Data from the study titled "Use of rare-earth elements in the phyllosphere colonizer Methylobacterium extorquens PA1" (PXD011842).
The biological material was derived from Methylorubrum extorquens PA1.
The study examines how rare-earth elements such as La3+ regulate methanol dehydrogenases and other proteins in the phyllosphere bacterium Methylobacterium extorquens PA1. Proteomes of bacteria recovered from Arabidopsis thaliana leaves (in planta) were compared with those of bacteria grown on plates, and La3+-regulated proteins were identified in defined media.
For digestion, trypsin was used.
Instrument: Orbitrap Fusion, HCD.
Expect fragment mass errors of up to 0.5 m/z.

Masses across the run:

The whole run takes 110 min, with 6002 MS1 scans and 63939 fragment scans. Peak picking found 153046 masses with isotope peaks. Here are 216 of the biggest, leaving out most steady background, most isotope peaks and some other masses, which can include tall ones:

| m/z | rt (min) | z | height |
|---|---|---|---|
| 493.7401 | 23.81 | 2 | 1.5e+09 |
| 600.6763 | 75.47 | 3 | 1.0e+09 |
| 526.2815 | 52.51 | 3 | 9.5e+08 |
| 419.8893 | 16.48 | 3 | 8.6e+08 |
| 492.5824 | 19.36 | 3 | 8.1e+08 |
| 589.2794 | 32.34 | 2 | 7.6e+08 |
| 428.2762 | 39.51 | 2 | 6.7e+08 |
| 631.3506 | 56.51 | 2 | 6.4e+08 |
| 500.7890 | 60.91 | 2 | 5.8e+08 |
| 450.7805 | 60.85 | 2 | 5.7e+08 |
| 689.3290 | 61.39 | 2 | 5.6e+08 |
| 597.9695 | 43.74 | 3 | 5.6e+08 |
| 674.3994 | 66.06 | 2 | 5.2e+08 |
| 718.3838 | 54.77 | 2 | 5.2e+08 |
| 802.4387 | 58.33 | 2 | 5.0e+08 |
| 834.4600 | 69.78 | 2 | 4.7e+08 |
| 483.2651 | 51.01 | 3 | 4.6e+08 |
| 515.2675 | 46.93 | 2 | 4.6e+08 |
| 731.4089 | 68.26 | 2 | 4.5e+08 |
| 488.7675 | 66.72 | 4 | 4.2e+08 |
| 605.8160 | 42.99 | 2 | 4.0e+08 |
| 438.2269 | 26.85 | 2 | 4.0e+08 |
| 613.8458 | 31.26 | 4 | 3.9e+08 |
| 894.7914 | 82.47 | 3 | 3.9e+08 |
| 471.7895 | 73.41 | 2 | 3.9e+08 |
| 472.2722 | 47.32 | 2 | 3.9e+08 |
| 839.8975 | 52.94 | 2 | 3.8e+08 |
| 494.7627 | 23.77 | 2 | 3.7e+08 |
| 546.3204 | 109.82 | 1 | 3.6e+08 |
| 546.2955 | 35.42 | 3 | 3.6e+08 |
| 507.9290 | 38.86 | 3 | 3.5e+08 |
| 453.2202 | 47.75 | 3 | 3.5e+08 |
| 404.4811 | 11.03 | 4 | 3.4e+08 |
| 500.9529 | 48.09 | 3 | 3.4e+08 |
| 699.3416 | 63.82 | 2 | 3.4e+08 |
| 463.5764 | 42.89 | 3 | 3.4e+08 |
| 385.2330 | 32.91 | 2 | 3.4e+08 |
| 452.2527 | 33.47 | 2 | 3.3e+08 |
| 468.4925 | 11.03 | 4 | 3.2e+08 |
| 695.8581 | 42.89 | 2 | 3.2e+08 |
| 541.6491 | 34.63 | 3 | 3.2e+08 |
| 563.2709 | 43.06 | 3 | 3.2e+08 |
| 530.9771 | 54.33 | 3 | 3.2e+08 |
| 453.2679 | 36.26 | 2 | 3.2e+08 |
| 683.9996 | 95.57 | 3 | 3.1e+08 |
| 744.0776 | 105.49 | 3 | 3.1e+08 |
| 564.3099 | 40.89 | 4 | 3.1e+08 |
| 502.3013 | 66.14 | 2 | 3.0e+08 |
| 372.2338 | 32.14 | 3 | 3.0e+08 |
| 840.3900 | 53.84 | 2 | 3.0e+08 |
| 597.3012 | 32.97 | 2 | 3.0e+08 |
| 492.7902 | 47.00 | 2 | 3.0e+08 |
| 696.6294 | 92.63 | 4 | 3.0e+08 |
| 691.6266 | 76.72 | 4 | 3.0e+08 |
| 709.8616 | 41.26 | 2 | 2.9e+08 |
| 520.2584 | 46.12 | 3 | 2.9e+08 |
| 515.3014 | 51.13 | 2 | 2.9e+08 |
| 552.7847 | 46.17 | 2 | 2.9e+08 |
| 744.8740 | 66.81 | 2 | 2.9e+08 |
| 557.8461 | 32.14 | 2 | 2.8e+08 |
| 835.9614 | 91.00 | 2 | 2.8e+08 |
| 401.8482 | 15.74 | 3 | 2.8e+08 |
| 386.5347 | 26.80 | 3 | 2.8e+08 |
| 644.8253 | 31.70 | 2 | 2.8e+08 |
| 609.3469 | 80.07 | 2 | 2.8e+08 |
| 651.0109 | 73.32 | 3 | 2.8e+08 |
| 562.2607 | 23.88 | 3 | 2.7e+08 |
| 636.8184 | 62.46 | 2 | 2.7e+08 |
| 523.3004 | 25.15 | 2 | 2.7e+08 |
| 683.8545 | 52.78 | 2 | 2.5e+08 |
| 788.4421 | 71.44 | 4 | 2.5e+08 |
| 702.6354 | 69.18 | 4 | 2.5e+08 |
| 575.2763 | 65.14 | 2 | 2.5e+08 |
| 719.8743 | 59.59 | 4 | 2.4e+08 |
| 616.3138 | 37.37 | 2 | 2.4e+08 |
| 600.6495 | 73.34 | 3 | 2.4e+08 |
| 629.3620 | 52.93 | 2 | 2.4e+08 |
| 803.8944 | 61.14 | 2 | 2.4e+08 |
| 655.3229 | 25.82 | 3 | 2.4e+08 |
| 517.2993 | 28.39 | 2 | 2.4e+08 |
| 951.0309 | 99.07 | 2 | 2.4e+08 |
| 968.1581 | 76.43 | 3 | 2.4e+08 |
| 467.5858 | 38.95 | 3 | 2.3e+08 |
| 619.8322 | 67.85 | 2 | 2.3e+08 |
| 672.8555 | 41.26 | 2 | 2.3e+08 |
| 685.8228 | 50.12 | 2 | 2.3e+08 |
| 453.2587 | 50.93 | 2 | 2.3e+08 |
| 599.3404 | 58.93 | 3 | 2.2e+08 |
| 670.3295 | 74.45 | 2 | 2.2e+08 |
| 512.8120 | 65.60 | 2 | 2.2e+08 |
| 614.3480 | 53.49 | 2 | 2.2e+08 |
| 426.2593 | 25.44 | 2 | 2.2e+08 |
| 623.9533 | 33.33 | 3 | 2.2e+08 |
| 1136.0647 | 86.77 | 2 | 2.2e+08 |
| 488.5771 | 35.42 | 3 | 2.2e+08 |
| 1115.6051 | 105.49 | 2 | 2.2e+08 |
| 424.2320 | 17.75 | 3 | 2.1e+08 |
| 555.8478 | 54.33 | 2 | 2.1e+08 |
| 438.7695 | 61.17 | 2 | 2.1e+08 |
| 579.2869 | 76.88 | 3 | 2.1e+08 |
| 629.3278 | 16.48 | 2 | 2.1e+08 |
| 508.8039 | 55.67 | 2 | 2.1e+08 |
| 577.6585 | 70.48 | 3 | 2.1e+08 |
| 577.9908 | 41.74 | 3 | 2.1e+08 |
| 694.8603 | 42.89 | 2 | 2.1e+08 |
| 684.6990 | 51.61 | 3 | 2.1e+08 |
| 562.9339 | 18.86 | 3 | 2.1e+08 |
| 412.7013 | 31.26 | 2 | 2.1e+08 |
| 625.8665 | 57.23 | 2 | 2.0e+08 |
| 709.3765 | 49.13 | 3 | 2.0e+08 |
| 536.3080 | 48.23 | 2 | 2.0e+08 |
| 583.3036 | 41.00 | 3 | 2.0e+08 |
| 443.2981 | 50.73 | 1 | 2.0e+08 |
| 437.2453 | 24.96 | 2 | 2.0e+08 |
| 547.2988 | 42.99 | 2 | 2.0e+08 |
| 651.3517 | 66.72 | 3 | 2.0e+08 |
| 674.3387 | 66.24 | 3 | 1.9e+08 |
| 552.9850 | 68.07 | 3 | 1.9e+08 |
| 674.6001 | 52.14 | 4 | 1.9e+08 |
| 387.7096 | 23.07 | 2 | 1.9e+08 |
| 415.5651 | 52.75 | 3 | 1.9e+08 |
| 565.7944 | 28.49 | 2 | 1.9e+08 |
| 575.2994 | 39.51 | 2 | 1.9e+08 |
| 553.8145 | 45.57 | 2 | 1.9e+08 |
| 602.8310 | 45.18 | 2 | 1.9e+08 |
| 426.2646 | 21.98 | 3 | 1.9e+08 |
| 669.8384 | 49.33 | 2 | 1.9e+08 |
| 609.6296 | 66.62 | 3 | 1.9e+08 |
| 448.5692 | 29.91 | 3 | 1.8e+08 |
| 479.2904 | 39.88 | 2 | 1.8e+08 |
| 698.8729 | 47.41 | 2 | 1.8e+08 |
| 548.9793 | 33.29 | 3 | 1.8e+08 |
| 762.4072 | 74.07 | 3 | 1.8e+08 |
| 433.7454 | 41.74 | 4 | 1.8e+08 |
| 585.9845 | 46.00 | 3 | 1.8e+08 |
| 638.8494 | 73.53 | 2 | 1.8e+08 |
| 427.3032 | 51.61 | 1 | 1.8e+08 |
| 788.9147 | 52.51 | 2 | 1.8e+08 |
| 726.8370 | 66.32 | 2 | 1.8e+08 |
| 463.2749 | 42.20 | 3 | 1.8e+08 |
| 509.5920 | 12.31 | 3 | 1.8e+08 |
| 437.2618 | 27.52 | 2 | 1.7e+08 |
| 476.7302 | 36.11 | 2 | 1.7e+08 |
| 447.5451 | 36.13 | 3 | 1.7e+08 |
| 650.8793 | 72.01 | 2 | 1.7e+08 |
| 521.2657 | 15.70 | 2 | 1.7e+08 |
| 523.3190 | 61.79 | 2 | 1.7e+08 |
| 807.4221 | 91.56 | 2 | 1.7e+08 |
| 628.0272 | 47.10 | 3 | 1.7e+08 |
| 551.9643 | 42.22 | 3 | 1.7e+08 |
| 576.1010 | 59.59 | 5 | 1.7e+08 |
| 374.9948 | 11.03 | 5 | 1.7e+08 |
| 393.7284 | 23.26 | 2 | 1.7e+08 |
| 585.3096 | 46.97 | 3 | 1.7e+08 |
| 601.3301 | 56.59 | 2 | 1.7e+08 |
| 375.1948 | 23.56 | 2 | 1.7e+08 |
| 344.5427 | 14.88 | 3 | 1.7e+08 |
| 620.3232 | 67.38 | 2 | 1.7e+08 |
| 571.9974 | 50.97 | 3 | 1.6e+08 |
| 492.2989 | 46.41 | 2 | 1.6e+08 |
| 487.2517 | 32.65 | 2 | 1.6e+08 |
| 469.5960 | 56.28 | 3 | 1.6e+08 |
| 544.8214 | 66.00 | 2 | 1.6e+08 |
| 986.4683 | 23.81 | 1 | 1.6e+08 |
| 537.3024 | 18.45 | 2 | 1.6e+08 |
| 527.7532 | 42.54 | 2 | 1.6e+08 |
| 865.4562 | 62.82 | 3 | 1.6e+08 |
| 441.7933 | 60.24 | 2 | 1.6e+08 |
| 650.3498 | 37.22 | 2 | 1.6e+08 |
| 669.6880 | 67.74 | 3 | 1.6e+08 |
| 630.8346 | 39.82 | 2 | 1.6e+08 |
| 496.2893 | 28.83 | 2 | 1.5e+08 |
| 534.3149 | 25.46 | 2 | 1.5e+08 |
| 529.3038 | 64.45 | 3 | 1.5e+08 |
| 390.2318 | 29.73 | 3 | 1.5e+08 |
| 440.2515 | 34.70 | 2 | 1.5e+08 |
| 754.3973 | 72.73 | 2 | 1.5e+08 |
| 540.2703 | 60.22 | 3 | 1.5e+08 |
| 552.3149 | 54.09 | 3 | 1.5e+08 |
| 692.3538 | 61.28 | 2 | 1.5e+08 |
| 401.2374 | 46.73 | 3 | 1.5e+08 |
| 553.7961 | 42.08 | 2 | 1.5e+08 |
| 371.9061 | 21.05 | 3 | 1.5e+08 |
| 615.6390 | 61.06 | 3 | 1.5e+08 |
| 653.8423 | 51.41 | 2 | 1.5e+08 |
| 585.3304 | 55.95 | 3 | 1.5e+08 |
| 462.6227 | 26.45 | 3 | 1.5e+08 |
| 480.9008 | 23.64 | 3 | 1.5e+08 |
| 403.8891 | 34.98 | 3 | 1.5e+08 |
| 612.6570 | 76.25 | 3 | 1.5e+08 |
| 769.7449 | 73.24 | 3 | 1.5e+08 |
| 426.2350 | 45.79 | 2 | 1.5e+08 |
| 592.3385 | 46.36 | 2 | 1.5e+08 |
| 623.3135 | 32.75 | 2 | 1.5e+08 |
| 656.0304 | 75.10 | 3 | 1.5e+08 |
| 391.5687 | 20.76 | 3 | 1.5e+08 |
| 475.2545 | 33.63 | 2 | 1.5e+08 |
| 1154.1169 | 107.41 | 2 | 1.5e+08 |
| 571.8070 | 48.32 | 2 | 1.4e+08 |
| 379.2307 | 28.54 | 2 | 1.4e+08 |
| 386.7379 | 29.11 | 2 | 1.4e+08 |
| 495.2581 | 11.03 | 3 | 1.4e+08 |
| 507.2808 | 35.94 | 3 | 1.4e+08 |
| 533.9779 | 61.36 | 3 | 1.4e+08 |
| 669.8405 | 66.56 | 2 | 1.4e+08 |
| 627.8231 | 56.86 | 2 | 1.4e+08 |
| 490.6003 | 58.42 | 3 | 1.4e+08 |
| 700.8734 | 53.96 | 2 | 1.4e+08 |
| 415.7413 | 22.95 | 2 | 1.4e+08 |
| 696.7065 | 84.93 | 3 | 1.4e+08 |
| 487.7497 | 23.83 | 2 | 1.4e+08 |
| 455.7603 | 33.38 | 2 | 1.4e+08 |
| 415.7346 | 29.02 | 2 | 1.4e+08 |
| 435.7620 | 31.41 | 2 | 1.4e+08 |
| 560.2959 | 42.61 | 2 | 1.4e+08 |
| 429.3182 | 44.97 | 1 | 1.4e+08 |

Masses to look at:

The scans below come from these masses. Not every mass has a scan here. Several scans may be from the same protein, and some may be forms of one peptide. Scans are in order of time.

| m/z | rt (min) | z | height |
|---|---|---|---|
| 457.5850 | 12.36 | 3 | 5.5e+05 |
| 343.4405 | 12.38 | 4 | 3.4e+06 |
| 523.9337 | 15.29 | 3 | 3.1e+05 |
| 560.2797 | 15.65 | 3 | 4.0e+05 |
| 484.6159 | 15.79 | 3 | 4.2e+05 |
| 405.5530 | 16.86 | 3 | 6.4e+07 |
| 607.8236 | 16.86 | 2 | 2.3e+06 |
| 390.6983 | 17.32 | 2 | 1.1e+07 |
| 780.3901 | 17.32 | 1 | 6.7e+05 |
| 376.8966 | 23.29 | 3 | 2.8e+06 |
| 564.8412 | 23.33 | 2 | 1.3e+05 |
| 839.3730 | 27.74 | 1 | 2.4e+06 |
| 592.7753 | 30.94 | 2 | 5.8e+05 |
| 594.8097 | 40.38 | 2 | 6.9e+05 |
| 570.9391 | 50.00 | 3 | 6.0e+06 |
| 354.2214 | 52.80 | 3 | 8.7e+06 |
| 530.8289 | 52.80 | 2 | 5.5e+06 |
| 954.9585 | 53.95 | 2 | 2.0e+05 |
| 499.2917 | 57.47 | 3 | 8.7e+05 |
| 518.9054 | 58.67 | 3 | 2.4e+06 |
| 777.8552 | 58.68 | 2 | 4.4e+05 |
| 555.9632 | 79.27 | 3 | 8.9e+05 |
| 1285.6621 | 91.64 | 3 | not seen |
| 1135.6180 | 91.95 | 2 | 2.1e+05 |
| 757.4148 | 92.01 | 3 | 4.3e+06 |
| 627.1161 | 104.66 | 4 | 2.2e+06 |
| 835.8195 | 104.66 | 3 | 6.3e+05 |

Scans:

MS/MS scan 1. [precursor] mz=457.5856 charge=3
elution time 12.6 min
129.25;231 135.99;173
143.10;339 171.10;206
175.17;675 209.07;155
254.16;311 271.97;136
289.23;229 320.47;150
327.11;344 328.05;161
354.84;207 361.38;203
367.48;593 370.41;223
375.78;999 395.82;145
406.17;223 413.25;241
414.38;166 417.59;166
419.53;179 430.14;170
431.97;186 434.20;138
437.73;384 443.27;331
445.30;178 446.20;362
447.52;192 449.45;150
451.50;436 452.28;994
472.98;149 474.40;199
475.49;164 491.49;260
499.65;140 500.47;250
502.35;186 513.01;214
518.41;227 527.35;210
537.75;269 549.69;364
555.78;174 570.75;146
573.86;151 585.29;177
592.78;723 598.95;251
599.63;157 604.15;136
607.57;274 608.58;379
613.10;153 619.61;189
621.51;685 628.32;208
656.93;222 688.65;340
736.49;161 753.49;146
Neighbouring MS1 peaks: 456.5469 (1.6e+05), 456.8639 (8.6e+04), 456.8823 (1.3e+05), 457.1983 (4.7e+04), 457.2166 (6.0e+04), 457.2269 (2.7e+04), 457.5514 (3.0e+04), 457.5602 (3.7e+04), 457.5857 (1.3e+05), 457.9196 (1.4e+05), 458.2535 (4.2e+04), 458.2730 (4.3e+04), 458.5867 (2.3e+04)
Identified fragments: {"175.17": "y1 +R", "474.40": "y4 +TVV", "621.51": "y5 +F", "736.49": "y6 +D", "254.16": "b4^2", "375.78": "b6^2 +QD", "449.45": "b7^2 +F", "549.69": "b9^2 +TV", "598.95": "b10^2 or y10-H2O^2", "451.50": "precursor-H2O^3"}
Call: RGHRQDFTVVR
Estimated confidence: almost certain
Source protein: Large ribosomal subunit protein bL21 (rplU, A9VYM8, Methylorubrum extorquens)

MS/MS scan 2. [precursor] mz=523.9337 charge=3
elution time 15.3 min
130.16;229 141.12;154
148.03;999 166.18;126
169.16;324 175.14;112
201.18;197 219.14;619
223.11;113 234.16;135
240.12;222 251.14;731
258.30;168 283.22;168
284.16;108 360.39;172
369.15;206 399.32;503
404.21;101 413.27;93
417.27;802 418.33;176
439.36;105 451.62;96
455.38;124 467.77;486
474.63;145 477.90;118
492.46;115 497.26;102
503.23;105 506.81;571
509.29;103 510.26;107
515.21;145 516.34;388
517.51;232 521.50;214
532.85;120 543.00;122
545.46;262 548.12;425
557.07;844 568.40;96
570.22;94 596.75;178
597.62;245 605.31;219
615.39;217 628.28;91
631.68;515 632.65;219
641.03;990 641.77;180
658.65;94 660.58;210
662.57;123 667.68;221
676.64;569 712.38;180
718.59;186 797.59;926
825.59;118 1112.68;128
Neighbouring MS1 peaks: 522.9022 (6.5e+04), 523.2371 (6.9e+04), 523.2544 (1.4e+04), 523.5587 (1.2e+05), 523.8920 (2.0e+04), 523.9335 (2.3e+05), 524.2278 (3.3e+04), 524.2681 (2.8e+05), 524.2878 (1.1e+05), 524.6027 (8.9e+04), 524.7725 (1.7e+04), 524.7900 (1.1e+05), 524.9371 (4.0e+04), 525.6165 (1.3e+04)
Identified fragments: {"148.03": "y1 +E", "219.14": "y2 +A", "258.30": "b2 +TR", "825.59": "b8", "413.27": "b8^2", "477.90": "b9^2 +E", "521.50": "b10^2 +S", "1112.68": "b11 +A", "557.07": "b11^2", "605.31": "b12^2 +P", "641.03": "b13^2 +A", "676.64": "b14^2 +A", "201.18": "y2-H2O", "240.12": "b2-H2O", "439.36": "b4-H2O", "568.40": "b5-H2O", "404.21": "b8-H2O^2 or b12^3"}
Call: TRKAEPAAESAPAAAE
Estimated confidence: almost certain
Source protein: Large ribosomal subunit protein bL21 (rplU, A9VYM8, Methylorubrum extorquens)

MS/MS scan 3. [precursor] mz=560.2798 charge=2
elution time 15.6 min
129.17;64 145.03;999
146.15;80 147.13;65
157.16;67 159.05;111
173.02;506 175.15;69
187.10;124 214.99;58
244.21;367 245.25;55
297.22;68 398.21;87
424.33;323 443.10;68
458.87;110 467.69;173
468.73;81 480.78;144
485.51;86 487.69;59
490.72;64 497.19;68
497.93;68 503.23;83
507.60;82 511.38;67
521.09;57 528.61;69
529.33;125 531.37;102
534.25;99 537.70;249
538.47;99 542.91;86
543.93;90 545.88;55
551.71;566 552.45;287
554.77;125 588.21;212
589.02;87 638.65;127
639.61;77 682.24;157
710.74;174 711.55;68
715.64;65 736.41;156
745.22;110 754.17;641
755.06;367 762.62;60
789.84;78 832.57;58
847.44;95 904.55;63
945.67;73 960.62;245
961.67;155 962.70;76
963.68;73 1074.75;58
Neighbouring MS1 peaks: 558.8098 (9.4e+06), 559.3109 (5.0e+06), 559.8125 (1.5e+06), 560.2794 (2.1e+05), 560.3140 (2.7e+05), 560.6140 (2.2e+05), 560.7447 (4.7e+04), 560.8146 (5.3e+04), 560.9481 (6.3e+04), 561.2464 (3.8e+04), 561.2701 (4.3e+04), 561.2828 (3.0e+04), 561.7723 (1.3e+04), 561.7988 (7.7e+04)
Identified fragments: no ion series assigned
Call: no confident match

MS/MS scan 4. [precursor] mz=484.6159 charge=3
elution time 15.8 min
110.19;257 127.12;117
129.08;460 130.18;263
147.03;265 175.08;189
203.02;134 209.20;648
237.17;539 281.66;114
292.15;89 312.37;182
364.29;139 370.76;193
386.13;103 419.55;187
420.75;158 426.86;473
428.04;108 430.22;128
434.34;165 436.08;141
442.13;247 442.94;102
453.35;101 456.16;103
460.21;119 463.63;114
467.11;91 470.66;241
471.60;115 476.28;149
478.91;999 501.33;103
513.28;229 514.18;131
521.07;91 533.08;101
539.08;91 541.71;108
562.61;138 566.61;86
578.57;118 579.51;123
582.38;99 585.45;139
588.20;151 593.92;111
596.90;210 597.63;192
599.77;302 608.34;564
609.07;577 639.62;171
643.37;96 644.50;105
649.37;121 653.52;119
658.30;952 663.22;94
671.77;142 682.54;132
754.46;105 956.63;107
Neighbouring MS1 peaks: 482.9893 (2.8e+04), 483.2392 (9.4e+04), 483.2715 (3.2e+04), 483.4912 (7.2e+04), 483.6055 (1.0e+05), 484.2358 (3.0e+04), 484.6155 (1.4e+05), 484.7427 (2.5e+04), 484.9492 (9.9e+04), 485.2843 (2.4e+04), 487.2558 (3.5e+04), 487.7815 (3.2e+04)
Identified fragments: {"147.03": "y1 +K", "608.34": "y10^2", "658.30": "y11^2 +V", "237.17": "b2 +HV", "419.55": "b7^2", "533.08": "b9^2 +KV", "596.90": "b10^2 +Q", "653.52": "b11^2 +I", "129.08": "y1-H2O", "209.20": "a2", "478.91": "precursor-H2O^3"}
Call: HVTVERDKVQIK
Estimated confidence: about even
Source protein: Cell division topological specificity factor (minE, A9W265, Methylorubrum extorquens), if the peptide is right

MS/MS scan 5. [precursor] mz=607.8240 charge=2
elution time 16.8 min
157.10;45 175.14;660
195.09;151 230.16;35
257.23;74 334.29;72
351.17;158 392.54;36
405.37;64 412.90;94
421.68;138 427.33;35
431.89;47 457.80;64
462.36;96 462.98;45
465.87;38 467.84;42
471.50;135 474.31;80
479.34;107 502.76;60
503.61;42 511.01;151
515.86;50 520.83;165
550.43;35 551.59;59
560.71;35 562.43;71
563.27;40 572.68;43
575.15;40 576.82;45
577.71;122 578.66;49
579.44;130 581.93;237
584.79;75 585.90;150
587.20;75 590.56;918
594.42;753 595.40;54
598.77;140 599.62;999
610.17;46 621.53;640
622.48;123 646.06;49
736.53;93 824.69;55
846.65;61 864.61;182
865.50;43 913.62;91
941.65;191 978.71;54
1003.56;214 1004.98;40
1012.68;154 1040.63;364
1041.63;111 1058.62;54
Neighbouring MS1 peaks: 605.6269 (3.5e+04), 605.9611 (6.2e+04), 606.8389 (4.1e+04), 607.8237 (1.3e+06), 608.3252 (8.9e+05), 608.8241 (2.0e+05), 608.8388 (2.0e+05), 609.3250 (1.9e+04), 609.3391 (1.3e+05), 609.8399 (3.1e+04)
Against scan 1, this peptide measures about 156.10 Da lighter. Recurring here: that scan's y1, y4, y5 and y6. Shifted by that mass, divided by the ion's charge: scan 1's b9^2 to 471.50 (b8^2 here).
Identified fragments: {"175.14": "y1 +R", "474.31": "y4 +TVV", "621.53": "y5 +F", "736.53": "y6 +D", "864.61": "y7 +Q", "511.01": "y8^2 +R", "579.44": "y9^2 +H", "195.09": "b2 +GH", "351.17": "b3 +R", "479.34": "b4 +Q", "594.42": "b5 +D", "941.65": "b8 +FTV", "471.50": "b8^2", "1040.63": "b9 +V", "520.83": "b9^2", "257.23": "y2-NH3", "846.65": "y7-H2O", "1003.56": "y8-NH3", "334.29": "b3-NH3", "462.36": "b4-NH3", "913.62": "a8", "1012.68": "a9", "598.77": "precursor-H2O^2", "595.40": "b5 M+1", "622.48": "y5 M+1", "865.50": "y7 M+1", "1041.63": "b9 M+1"}
Call: GHRQDFTVVR
Estimated confidence: almost certain
Source protein: Large ribosomal subunit protein bL21 (rplU, A9VYM8, Methylorubrum extorquens)

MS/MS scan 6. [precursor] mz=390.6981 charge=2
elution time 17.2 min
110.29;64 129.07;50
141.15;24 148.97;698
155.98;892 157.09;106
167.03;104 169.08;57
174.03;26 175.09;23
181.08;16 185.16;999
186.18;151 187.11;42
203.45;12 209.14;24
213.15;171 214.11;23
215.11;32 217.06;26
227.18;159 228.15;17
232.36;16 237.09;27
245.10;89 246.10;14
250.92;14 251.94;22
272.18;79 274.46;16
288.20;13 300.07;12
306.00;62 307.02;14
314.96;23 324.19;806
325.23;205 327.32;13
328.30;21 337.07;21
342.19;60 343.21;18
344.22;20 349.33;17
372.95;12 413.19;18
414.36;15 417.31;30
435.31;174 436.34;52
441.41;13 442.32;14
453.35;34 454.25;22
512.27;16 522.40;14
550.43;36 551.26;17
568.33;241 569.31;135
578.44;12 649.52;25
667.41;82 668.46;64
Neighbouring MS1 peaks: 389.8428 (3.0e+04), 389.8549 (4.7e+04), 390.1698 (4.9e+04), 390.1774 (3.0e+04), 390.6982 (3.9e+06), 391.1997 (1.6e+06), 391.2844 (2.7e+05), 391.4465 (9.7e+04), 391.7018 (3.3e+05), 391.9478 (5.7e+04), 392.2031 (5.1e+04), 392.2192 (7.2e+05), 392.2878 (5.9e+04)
Identified fragments: {"155.98": "y1 +H", "227.18": "y2 +A", "324.19": "y3 +P", "453.35": "y4 +E", "568.33": "y5 +D", "667.41": "y6 +V", "213.15": "b2 +IV", "328.30": "b3 +D", "209.14": "y2-H2O", "435.31": "y4-H2O", "185.16": "a2", "436.34": "y4-H2O M+1"}
Call: IVDEPAH
Estimated confidence: almost certain
Source protein: Cytochrome c oxidase subunit 1 (Mchl_3586, B7KVJ8, Methylorubrum extorquens)

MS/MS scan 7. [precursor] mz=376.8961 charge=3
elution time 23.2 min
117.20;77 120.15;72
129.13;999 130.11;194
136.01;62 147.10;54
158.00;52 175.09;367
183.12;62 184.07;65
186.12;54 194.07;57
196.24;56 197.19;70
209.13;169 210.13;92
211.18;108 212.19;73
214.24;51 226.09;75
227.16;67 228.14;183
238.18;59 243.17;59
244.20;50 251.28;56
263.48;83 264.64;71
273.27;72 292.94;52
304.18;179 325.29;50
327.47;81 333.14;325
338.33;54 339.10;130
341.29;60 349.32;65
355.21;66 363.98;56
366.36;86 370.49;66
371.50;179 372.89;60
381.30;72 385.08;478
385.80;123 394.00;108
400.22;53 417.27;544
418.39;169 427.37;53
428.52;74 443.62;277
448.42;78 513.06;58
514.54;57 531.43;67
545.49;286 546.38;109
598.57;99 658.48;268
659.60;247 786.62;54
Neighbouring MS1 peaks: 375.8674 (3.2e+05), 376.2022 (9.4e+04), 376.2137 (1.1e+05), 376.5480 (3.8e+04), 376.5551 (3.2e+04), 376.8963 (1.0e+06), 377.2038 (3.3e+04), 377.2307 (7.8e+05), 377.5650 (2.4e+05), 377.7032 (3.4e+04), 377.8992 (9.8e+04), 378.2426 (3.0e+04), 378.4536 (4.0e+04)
Identified fragments: {"175.09": "y1 +R", "304.18": "y2 +E", "417.27": "y3 +L", "209.13": "y3^2", "545.49": "y4 +K", "273.27": "y4^2", "658.48": "y5 +I", "786.62": "y6 +Q", "394.00": "y6^2", "443.62": "y7^2 +V", "400.22": "y3-NH3", "226.09": "b2-H2O", "418.39": "y3 M+1", "546.38": "y4 M+1"}
Call: DKVQIKLER
Estimated confidence: almost certain
Source protein: Cell division topological specificity factor (minE, A9W265, Methylorubrum extorquens)

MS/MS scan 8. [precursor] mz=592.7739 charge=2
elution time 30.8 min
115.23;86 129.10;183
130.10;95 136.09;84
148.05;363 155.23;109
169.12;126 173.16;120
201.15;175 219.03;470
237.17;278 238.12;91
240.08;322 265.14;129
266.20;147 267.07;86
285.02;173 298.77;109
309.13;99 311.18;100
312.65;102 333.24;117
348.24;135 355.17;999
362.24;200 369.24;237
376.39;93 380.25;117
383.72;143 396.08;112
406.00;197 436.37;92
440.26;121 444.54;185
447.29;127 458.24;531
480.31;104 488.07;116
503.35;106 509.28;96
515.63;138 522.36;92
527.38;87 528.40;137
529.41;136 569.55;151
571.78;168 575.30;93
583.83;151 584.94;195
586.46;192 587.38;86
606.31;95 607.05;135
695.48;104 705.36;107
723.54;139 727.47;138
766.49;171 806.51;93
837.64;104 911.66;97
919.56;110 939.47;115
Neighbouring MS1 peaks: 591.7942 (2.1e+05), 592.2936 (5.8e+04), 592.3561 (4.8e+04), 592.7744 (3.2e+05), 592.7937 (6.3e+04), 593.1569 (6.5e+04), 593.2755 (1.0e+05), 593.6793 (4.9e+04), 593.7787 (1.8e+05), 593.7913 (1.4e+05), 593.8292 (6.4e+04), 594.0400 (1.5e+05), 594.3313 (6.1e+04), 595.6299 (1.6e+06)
Compared with scan 2, this peptide measures about 385.25 Da lighter. Shared peaks include scan 2's y1 and y2. Shifted by that mass: that scan's b8 to 440.26 (b5 here), b11 to 727.47 (b8 here).
Identified fragments: {"148.05": "y1 +E", "219.03": "y2 +A", "458.24": "y5 +PAA", "201.15": "b2 +AE", "369.24": "b4 +PA", "440.26": "b5 +A", "727.47": "b8 +ESA", "806.51": "b9-H2O", "173.16": "a2", "583.83": "precursor-H2O^2"}
Call: AEPAAESAPAAAE
Estimated confidence: almost certain
Source protein: Large ribosomal subunit protein bL21 (rplU, A9VYM8, Methylorubrum extorquens)

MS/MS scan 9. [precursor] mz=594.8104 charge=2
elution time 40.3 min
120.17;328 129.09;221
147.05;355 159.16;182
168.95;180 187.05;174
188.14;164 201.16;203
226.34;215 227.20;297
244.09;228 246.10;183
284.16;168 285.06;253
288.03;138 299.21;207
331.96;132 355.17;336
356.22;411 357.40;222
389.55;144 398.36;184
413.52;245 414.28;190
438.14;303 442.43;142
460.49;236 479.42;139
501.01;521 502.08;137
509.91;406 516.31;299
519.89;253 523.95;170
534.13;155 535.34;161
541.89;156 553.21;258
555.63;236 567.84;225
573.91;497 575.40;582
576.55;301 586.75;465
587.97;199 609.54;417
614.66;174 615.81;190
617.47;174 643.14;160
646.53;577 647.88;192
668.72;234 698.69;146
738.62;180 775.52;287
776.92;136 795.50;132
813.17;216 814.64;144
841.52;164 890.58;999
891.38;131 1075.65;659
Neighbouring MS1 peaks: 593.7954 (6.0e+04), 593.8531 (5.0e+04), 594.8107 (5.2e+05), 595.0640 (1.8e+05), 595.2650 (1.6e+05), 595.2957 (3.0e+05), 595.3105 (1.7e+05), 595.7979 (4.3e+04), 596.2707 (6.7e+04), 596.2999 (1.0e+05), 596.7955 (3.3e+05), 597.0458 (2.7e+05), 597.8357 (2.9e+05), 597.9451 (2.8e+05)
Identified fragments: {"147.05": "y1 +K", "460.49": "y4 +TLV", "575.40": "y5 +D", "646.53": "y6 +A", "775.52": "y7 +E", "890.58": "y8 +D", "509.91": "y9^2 +Q", "1075.65": "y10 +G", "299.21": "b3 +LGQ", "414.28": "b4 +D", "442.43": "y4-H2O", "586.75": "precursor-NH3^2", "891.38": "y8 M+1"}
Call: LGQDEADTLVK
Estimated confidence: almost certain
Source protein: Oxidoreductase, aldo/keto reductase family (TK0001_5605, A0A2N9AXW6, Methylorubrum extorquens)

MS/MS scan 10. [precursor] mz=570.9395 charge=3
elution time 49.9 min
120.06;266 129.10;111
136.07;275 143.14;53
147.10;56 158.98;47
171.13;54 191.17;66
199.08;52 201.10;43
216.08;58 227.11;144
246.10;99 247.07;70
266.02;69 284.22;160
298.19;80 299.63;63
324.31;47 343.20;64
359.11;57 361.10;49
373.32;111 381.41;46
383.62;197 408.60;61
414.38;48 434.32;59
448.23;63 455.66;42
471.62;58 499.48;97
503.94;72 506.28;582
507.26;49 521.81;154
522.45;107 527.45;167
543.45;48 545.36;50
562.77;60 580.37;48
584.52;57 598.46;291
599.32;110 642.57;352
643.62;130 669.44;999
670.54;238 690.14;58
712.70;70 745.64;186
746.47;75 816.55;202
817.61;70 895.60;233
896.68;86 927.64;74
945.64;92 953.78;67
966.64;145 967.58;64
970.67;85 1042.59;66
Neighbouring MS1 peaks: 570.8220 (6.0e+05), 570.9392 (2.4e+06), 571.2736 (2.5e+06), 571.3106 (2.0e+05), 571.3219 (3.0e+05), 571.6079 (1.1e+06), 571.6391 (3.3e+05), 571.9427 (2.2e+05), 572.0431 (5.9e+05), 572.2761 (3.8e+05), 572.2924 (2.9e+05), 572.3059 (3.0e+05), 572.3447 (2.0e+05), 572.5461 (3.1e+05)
Identified fragments: {"284.22": "y2 +HK", "527.45": "y4 +GW", "598.46": "y5 +A", "745.64": "y6 +F", "816.55": "y7 +A", "945.64": "y8 +E", "1042.59": "y9 +P", "521.81": "y9^2", "506.28": "b4", "669.44": "b5 +Y", "895.60": "b7 +PE", "966.64": "b8 +A", "927.64": "y8-H2O", "373.32": "b3-H2O or y6^2", "507.26": "b4 M+1", "599.32": "y5 M+1", "670.54": "b5 M+1", "746.47": "y6 M+1", "817.61": "y7 M+1", "896.68": "b7 M+1", "967.58": "b8 M+1"}
Call: RYADYPEAFAGWHK
Estimated confidence: almost certain
Source protein: Cytochrome c oxidase subunit 1 (Mchl_3586, B7KVJ8, Methylorubrum extorquens)

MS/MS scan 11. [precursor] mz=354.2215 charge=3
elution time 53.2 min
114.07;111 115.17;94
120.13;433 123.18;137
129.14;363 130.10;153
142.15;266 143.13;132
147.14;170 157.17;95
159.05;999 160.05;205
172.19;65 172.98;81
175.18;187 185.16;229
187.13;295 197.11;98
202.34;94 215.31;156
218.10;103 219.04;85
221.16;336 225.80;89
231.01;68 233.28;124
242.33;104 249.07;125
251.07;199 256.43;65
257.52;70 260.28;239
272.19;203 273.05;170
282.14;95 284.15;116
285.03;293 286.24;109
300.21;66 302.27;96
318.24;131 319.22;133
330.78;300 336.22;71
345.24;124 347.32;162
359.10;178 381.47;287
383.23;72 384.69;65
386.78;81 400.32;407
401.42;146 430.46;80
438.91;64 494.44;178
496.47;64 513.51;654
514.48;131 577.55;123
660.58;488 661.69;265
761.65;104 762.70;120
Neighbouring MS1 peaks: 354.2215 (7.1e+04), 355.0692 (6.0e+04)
Identified fragments: {"175.18": "y1 +R", "272.19": "y2 +P", "400.32": "y3 +K", "513.51": "y4 +L", "257.52": "y4^2", "660.58": "y5 +F", "330.78": "y5^2", "221.16": "y5^3", "381.47": "y6^2 +T", "187.13": "b2 +SV", "300.21": "b3 +L", "157.17": "y1-H2O", "496.47": "y4-NH3", "159.05": "a2", "120.13": "immonium F", "401.42": "y3 M+1", "514.48": "y4 M+1", "661.69": "y5 M+1"}
Call: SVLTFLKPR
Estimated confidence: almost certain
Source protein: Cell division topological specificity factor (minE, A9W265, Methylorubrum extorquens)

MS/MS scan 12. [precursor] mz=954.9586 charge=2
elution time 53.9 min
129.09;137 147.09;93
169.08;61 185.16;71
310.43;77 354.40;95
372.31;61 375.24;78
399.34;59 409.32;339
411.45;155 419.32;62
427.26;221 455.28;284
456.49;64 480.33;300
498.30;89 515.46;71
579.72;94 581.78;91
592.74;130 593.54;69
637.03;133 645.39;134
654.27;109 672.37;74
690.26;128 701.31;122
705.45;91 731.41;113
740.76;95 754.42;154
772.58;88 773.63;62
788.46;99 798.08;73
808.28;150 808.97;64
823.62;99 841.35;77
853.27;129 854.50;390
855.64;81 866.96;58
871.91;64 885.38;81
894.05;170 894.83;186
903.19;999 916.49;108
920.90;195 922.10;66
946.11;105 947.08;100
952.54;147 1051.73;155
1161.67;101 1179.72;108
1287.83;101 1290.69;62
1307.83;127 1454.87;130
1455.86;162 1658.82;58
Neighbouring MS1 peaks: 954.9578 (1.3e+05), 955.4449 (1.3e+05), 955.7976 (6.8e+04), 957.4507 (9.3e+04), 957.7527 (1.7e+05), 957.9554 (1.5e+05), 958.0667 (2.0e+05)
Identified fragments: no ion series assigned
Call: unknown

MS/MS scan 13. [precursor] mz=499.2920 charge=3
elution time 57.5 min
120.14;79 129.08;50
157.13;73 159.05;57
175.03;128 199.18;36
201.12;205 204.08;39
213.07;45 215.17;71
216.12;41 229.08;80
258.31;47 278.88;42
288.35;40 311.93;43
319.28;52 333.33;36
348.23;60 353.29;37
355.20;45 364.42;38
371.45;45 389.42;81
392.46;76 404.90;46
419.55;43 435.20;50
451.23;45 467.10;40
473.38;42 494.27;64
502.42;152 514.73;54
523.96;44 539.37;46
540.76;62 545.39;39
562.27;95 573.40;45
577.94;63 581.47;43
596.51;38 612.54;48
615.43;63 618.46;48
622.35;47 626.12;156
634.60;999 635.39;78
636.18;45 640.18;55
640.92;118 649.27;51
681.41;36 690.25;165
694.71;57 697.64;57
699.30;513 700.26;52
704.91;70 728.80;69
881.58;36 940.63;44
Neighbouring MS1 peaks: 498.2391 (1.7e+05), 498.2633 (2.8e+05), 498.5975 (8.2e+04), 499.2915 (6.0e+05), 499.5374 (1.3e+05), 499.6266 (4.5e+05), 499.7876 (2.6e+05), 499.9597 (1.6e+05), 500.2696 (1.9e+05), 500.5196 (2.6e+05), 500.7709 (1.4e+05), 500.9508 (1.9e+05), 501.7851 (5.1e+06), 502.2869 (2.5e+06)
Identified fragments: {"175.03": "y1 +R", "288.35": "y2 +L", "389.42": "y3 +T", "502.42": "y4 +I", "615.43": "y5 +I", "940.63": "y8 +PDL", "634.60": "y11^2 +NGR", "699.30": "y12^2 +E", "229.08": "b2 +VE", "881.58": "b8", "201.12": "a2", "690.25": "y12-H2O^2 or y12-NH3^2"}
Call: VENGRPDLIITLR
Estimated confidence: almost certain
Source protein: Cell division topological specificity factor (minE, A9W265, Methylorubrum extorquens)

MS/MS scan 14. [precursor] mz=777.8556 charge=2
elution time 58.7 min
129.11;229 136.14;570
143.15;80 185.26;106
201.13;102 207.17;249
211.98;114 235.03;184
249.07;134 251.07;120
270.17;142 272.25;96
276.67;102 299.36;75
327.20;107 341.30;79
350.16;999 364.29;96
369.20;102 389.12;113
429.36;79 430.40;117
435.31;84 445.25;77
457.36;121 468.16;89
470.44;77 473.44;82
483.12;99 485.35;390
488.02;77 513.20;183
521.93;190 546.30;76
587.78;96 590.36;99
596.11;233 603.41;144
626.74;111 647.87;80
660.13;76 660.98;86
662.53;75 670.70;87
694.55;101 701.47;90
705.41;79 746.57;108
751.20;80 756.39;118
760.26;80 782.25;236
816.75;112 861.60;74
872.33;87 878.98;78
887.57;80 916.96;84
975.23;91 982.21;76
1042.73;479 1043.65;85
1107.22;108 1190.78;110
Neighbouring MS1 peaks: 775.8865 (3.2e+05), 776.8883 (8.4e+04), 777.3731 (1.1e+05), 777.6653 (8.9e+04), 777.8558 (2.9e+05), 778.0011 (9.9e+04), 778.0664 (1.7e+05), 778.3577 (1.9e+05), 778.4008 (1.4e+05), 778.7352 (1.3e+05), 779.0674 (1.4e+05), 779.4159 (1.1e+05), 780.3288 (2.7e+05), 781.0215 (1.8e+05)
Against scan 10, this peptide measures about 156.10 Da lighter. Recurring here: that scan's y9 and y9^2. Shifted by that mass: that scan's b4 to 350.16 (b3 here), b5 to 513.20 (b4 here).
Identified fragments: {"470.44": "y3 +WHK", "473.44": "y8^2", "1042.73": "y9 +P", "521.93": "y9^2", "603.41": "y10^2 +Y", "660.98": "y11^2 +D", "235.03": "b2 +YA", "350.16": "b3 +D", "513.20": "b4 +Y", "129.11": "y1-H2O", "207.17": "a2", "485.35": "a4", "1043.65": "y9 M+1"}
Call: YADYPEAFAGWHK
Estimated confidence: almost certain
Source protein: Cytochrome c oxidase subunit 1 (Mchl_3586, B7KVJ8, Methylorubrum extorquens)

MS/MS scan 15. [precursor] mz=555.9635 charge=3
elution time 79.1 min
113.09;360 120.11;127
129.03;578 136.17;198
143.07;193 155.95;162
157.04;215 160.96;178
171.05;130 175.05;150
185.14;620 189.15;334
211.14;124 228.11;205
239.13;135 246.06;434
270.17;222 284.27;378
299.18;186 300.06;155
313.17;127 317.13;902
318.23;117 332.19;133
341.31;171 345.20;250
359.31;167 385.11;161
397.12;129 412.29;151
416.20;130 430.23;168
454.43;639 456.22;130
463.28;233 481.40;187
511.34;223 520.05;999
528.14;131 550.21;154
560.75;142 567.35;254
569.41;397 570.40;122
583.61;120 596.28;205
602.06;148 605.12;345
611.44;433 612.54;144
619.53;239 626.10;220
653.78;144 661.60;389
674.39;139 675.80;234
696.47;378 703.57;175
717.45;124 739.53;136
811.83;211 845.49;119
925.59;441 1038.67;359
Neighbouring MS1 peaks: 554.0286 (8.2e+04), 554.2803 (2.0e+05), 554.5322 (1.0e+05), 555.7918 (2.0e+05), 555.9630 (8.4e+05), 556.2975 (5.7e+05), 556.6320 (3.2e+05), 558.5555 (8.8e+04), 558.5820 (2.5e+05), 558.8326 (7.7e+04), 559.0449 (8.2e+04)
Identified fragments: {"175.05": "y1 +R", "317.13": "y3 +AA", "454.43": "y4 +H", "567.35": "y5 +I", "284.27": "y5^2", "696.47": "y6 +E", "925.59": "y8 +ND", "463.28": "y8^2", "1038.67": "y9 +L", "520.05": "y9^2", "569.41": "y10^2 +V", "605.12": "y11^2 +A", "661.60": "y12^2 +L", "739.53": "y14^2 +GV", "189.15": "b2 +GM", "345.20": "b4 +GV", "675.80": "b13^2", "299.18": "y3-H2O", "171.05": "b2-H2O", "246.06": "y2 or b3"}
Call: GMGVLAVLNDEIHAAR
Estimated confidence: almost certain
Source protein: Asparaginase (KEC54_04500, A0AAX3WHN0, Methylorubrum extorquens)

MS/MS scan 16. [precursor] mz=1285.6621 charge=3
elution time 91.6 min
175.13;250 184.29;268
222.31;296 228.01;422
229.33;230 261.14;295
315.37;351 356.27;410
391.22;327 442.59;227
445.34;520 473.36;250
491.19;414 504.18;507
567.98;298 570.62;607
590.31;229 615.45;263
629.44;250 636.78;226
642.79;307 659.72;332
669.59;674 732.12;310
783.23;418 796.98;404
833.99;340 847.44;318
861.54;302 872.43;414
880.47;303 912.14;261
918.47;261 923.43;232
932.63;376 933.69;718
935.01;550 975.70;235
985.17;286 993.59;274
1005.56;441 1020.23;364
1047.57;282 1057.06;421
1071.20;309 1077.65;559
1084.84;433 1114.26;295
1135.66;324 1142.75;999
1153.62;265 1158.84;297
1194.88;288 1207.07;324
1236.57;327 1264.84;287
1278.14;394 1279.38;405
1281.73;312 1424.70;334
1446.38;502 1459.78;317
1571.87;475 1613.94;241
Identified fragments: no ion series assigned
Call: unknown

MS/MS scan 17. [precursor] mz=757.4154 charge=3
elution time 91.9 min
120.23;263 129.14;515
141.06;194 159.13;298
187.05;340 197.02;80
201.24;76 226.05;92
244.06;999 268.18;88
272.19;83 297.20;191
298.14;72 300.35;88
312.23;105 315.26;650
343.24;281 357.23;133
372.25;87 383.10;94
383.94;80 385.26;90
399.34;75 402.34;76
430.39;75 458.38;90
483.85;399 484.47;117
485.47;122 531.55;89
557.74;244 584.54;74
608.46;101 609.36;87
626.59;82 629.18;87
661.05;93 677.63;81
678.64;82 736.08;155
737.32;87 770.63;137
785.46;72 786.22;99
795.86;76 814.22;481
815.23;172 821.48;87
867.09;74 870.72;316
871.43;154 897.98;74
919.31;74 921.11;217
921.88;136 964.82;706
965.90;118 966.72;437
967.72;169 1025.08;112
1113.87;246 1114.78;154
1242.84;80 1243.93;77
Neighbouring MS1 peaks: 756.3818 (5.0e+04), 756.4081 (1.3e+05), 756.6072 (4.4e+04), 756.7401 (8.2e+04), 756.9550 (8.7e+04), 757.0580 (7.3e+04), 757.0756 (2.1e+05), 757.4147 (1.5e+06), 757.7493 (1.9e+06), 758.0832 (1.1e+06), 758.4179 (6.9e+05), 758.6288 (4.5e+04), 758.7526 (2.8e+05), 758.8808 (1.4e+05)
Identified fragments: {"372.25": "y3 +KPK", "485.47": "y4 +I", "584.54": "y5 +V", "770.63": "y7 +DA", "966.72": "y9 +PV", "483.85": "y9^2", "1113.87": "y10 +F", "557.74": "y10^2", "1242.84": "y11 +E", "678.64": "y12^2 +I", "736.08": "y13^2 +D", "785.46": "y14^2 +V", "814.22": "y15^2 +G", "870.72": "y16^2 +L", "921.11": "y17^2 +T", "964.82": "y18^2 +S", "187.05": "b2 +GE", "343.24": "b4 +GV", "430.39": "b5 +S", "129.14": "y1-H2O", "159.13": "a2", "315.26": "a4", "402.34": "a5", "244.06": "b3 or y2", "120.23": "immonium F", "967.72": "y9 M+1", "1114.78": "y10 M+1", "1243.93": "y11 M+1"}
Call: GEGVSTLGVDIEFPVDAVIKPK
Estimated confidence: almost certain
Source protein: Cell division topological specificity factor (minE, A9W265, Methylorubrum extorquens)

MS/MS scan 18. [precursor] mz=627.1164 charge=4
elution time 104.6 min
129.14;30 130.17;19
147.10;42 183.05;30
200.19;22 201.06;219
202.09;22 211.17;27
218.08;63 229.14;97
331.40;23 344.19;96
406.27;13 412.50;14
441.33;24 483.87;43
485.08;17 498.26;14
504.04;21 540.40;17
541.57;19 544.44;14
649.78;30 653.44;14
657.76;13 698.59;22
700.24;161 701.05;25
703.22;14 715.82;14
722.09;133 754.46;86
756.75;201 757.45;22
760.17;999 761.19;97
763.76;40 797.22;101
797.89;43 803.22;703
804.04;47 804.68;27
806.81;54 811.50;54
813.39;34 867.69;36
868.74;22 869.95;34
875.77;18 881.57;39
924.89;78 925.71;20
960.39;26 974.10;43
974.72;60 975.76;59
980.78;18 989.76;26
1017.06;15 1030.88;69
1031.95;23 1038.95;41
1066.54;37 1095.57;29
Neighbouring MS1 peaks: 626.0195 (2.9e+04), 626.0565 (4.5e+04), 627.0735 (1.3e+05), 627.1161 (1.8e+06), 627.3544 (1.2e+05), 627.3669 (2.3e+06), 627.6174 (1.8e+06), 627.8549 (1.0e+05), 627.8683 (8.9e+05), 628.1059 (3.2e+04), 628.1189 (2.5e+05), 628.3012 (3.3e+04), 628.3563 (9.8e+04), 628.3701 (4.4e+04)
Identified fragments: {"147.10": "y1 +K", "218.08": "y2 +A", "331.40": "y3 +I", "700.24": "y12^2", "756.75": "y13^2 +I", "722.09": "y19^3", "760.17": "y20^3 +N", "803.22": "y21^3 +E", "229.14": "b2 +VE", "129.14": "y1-H2O", "200.19": "y2-H2O", "211.17": "b2-H2O", "201.06": "a2 or y2-NH3", "797.22": "y21-H2O^3 or y21-NH3^3"}
Call: VENGRPDLIITLREEILNVIAK
Estimated confidence: almost certain
Source protein: Cell division topological specificity factor (minE, A9W265, Methylorubrum extorquens)

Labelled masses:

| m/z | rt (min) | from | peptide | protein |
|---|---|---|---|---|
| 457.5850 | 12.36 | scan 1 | RGHRQDFTVVR | rplU |
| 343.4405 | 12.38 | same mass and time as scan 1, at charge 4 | RGHRQDFTVVR | rplU |
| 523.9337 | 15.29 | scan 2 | TRKAEPAAESAPAAAE | rplU |
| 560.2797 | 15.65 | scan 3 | unassigned | - |
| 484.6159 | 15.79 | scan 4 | HVTVERDKVQIK (uncertain) | minE, if the peptide is right |
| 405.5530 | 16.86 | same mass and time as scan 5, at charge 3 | GHRQDFTVVR | rplU |
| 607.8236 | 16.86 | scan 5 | GHRQDFTVVR | rplU |
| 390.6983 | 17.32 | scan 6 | IVDEPAH | Cytochrome c oxidase subunit 1 (B7KVJ8) |
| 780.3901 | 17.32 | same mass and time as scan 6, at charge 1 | IVDEPAH | Cytochrome c oxidase subunit 1 (B7KVJ8) |
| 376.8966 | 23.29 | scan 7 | DKVQIKLER | minE |
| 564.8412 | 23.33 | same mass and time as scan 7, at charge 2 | DKVQIKLER | minE |
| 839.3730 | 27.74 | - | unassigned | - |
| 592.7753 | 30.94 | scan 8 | AEPAAESAPAAAE | rplU |
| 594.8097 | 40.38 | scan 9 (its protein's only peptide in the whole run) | LGQDEADTLVK | Oxidoreductase, aldo/keto reductase family (A0A2N9AXW6) (rests on one peptide) |
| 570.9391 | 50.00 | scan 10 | RYADYPEAFAGWHK | Cytochrome c oxidase subunit 1 (B7KVJ8) |
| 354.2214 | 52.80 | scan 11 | SVLTFLKPR | minE |
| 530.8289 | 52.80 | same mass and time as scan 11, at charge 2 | SVLTFLKPR | minE |
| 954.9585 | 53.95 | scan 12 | unassigned | - |
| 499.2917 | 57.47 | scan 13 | VENGRPDLIITLR | minE |
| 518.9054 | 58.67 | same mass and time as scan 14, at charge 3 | YADYPEAFAGWHK | Cytochrome c oxidase subunit 1 (B7KVJ8) |
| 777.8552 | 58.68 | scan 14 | YADYPEAFAGWHK | Cytochrome c oxidase subunit 1 (B7KVJ8) |
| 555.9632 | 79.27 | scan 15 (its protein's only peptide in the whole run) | GMGVLAVLNDEIHAAR | Asparaginase (A0AAX3WHN0) (rests on one peptide) |
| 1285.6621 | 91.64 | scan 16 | unassigned | - |
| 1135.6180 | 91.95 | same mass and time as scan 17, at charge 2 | GEGVSTLGVDIEFPVDAVIKPK | minE |
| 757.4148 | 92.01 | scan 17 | GEGVSTLGVDIEFPVDAVIKPK | minE |
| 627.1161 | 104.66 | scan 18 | VENGRPDLIITLREEILNVIAK | minE |
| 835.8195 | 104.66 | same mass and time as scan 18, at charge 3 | VENGRPDLIITLREEILNVIAK | minE |

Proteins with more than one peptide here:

- Scans 1, 2, 5 and 8: 4 peptides of Large ribosomal subunit protein bL21 (rplU, A9VYM8, Methylorubrum extorquens). These scans cover residues 87-97 and 115-130 of its 130 residues.
- Scans 6, 10 and 14: 3 peptides of Cytochrome c oxidase subunit 1 (Mchl_3586, B7KVJ8, Methylorubrum extorquens). These scans cover residues 462-475 and 536-542 of its 542 residues.
- Scans 7, 11, 13, 17 and 18: 5 peptides of Cell division topological specificity factor (minE, A9W265, Methylorubrum extorquens). These scans cover residues 2-10, 29-50 and 57-87 of its 95 residues. Scan 4 may belong here too.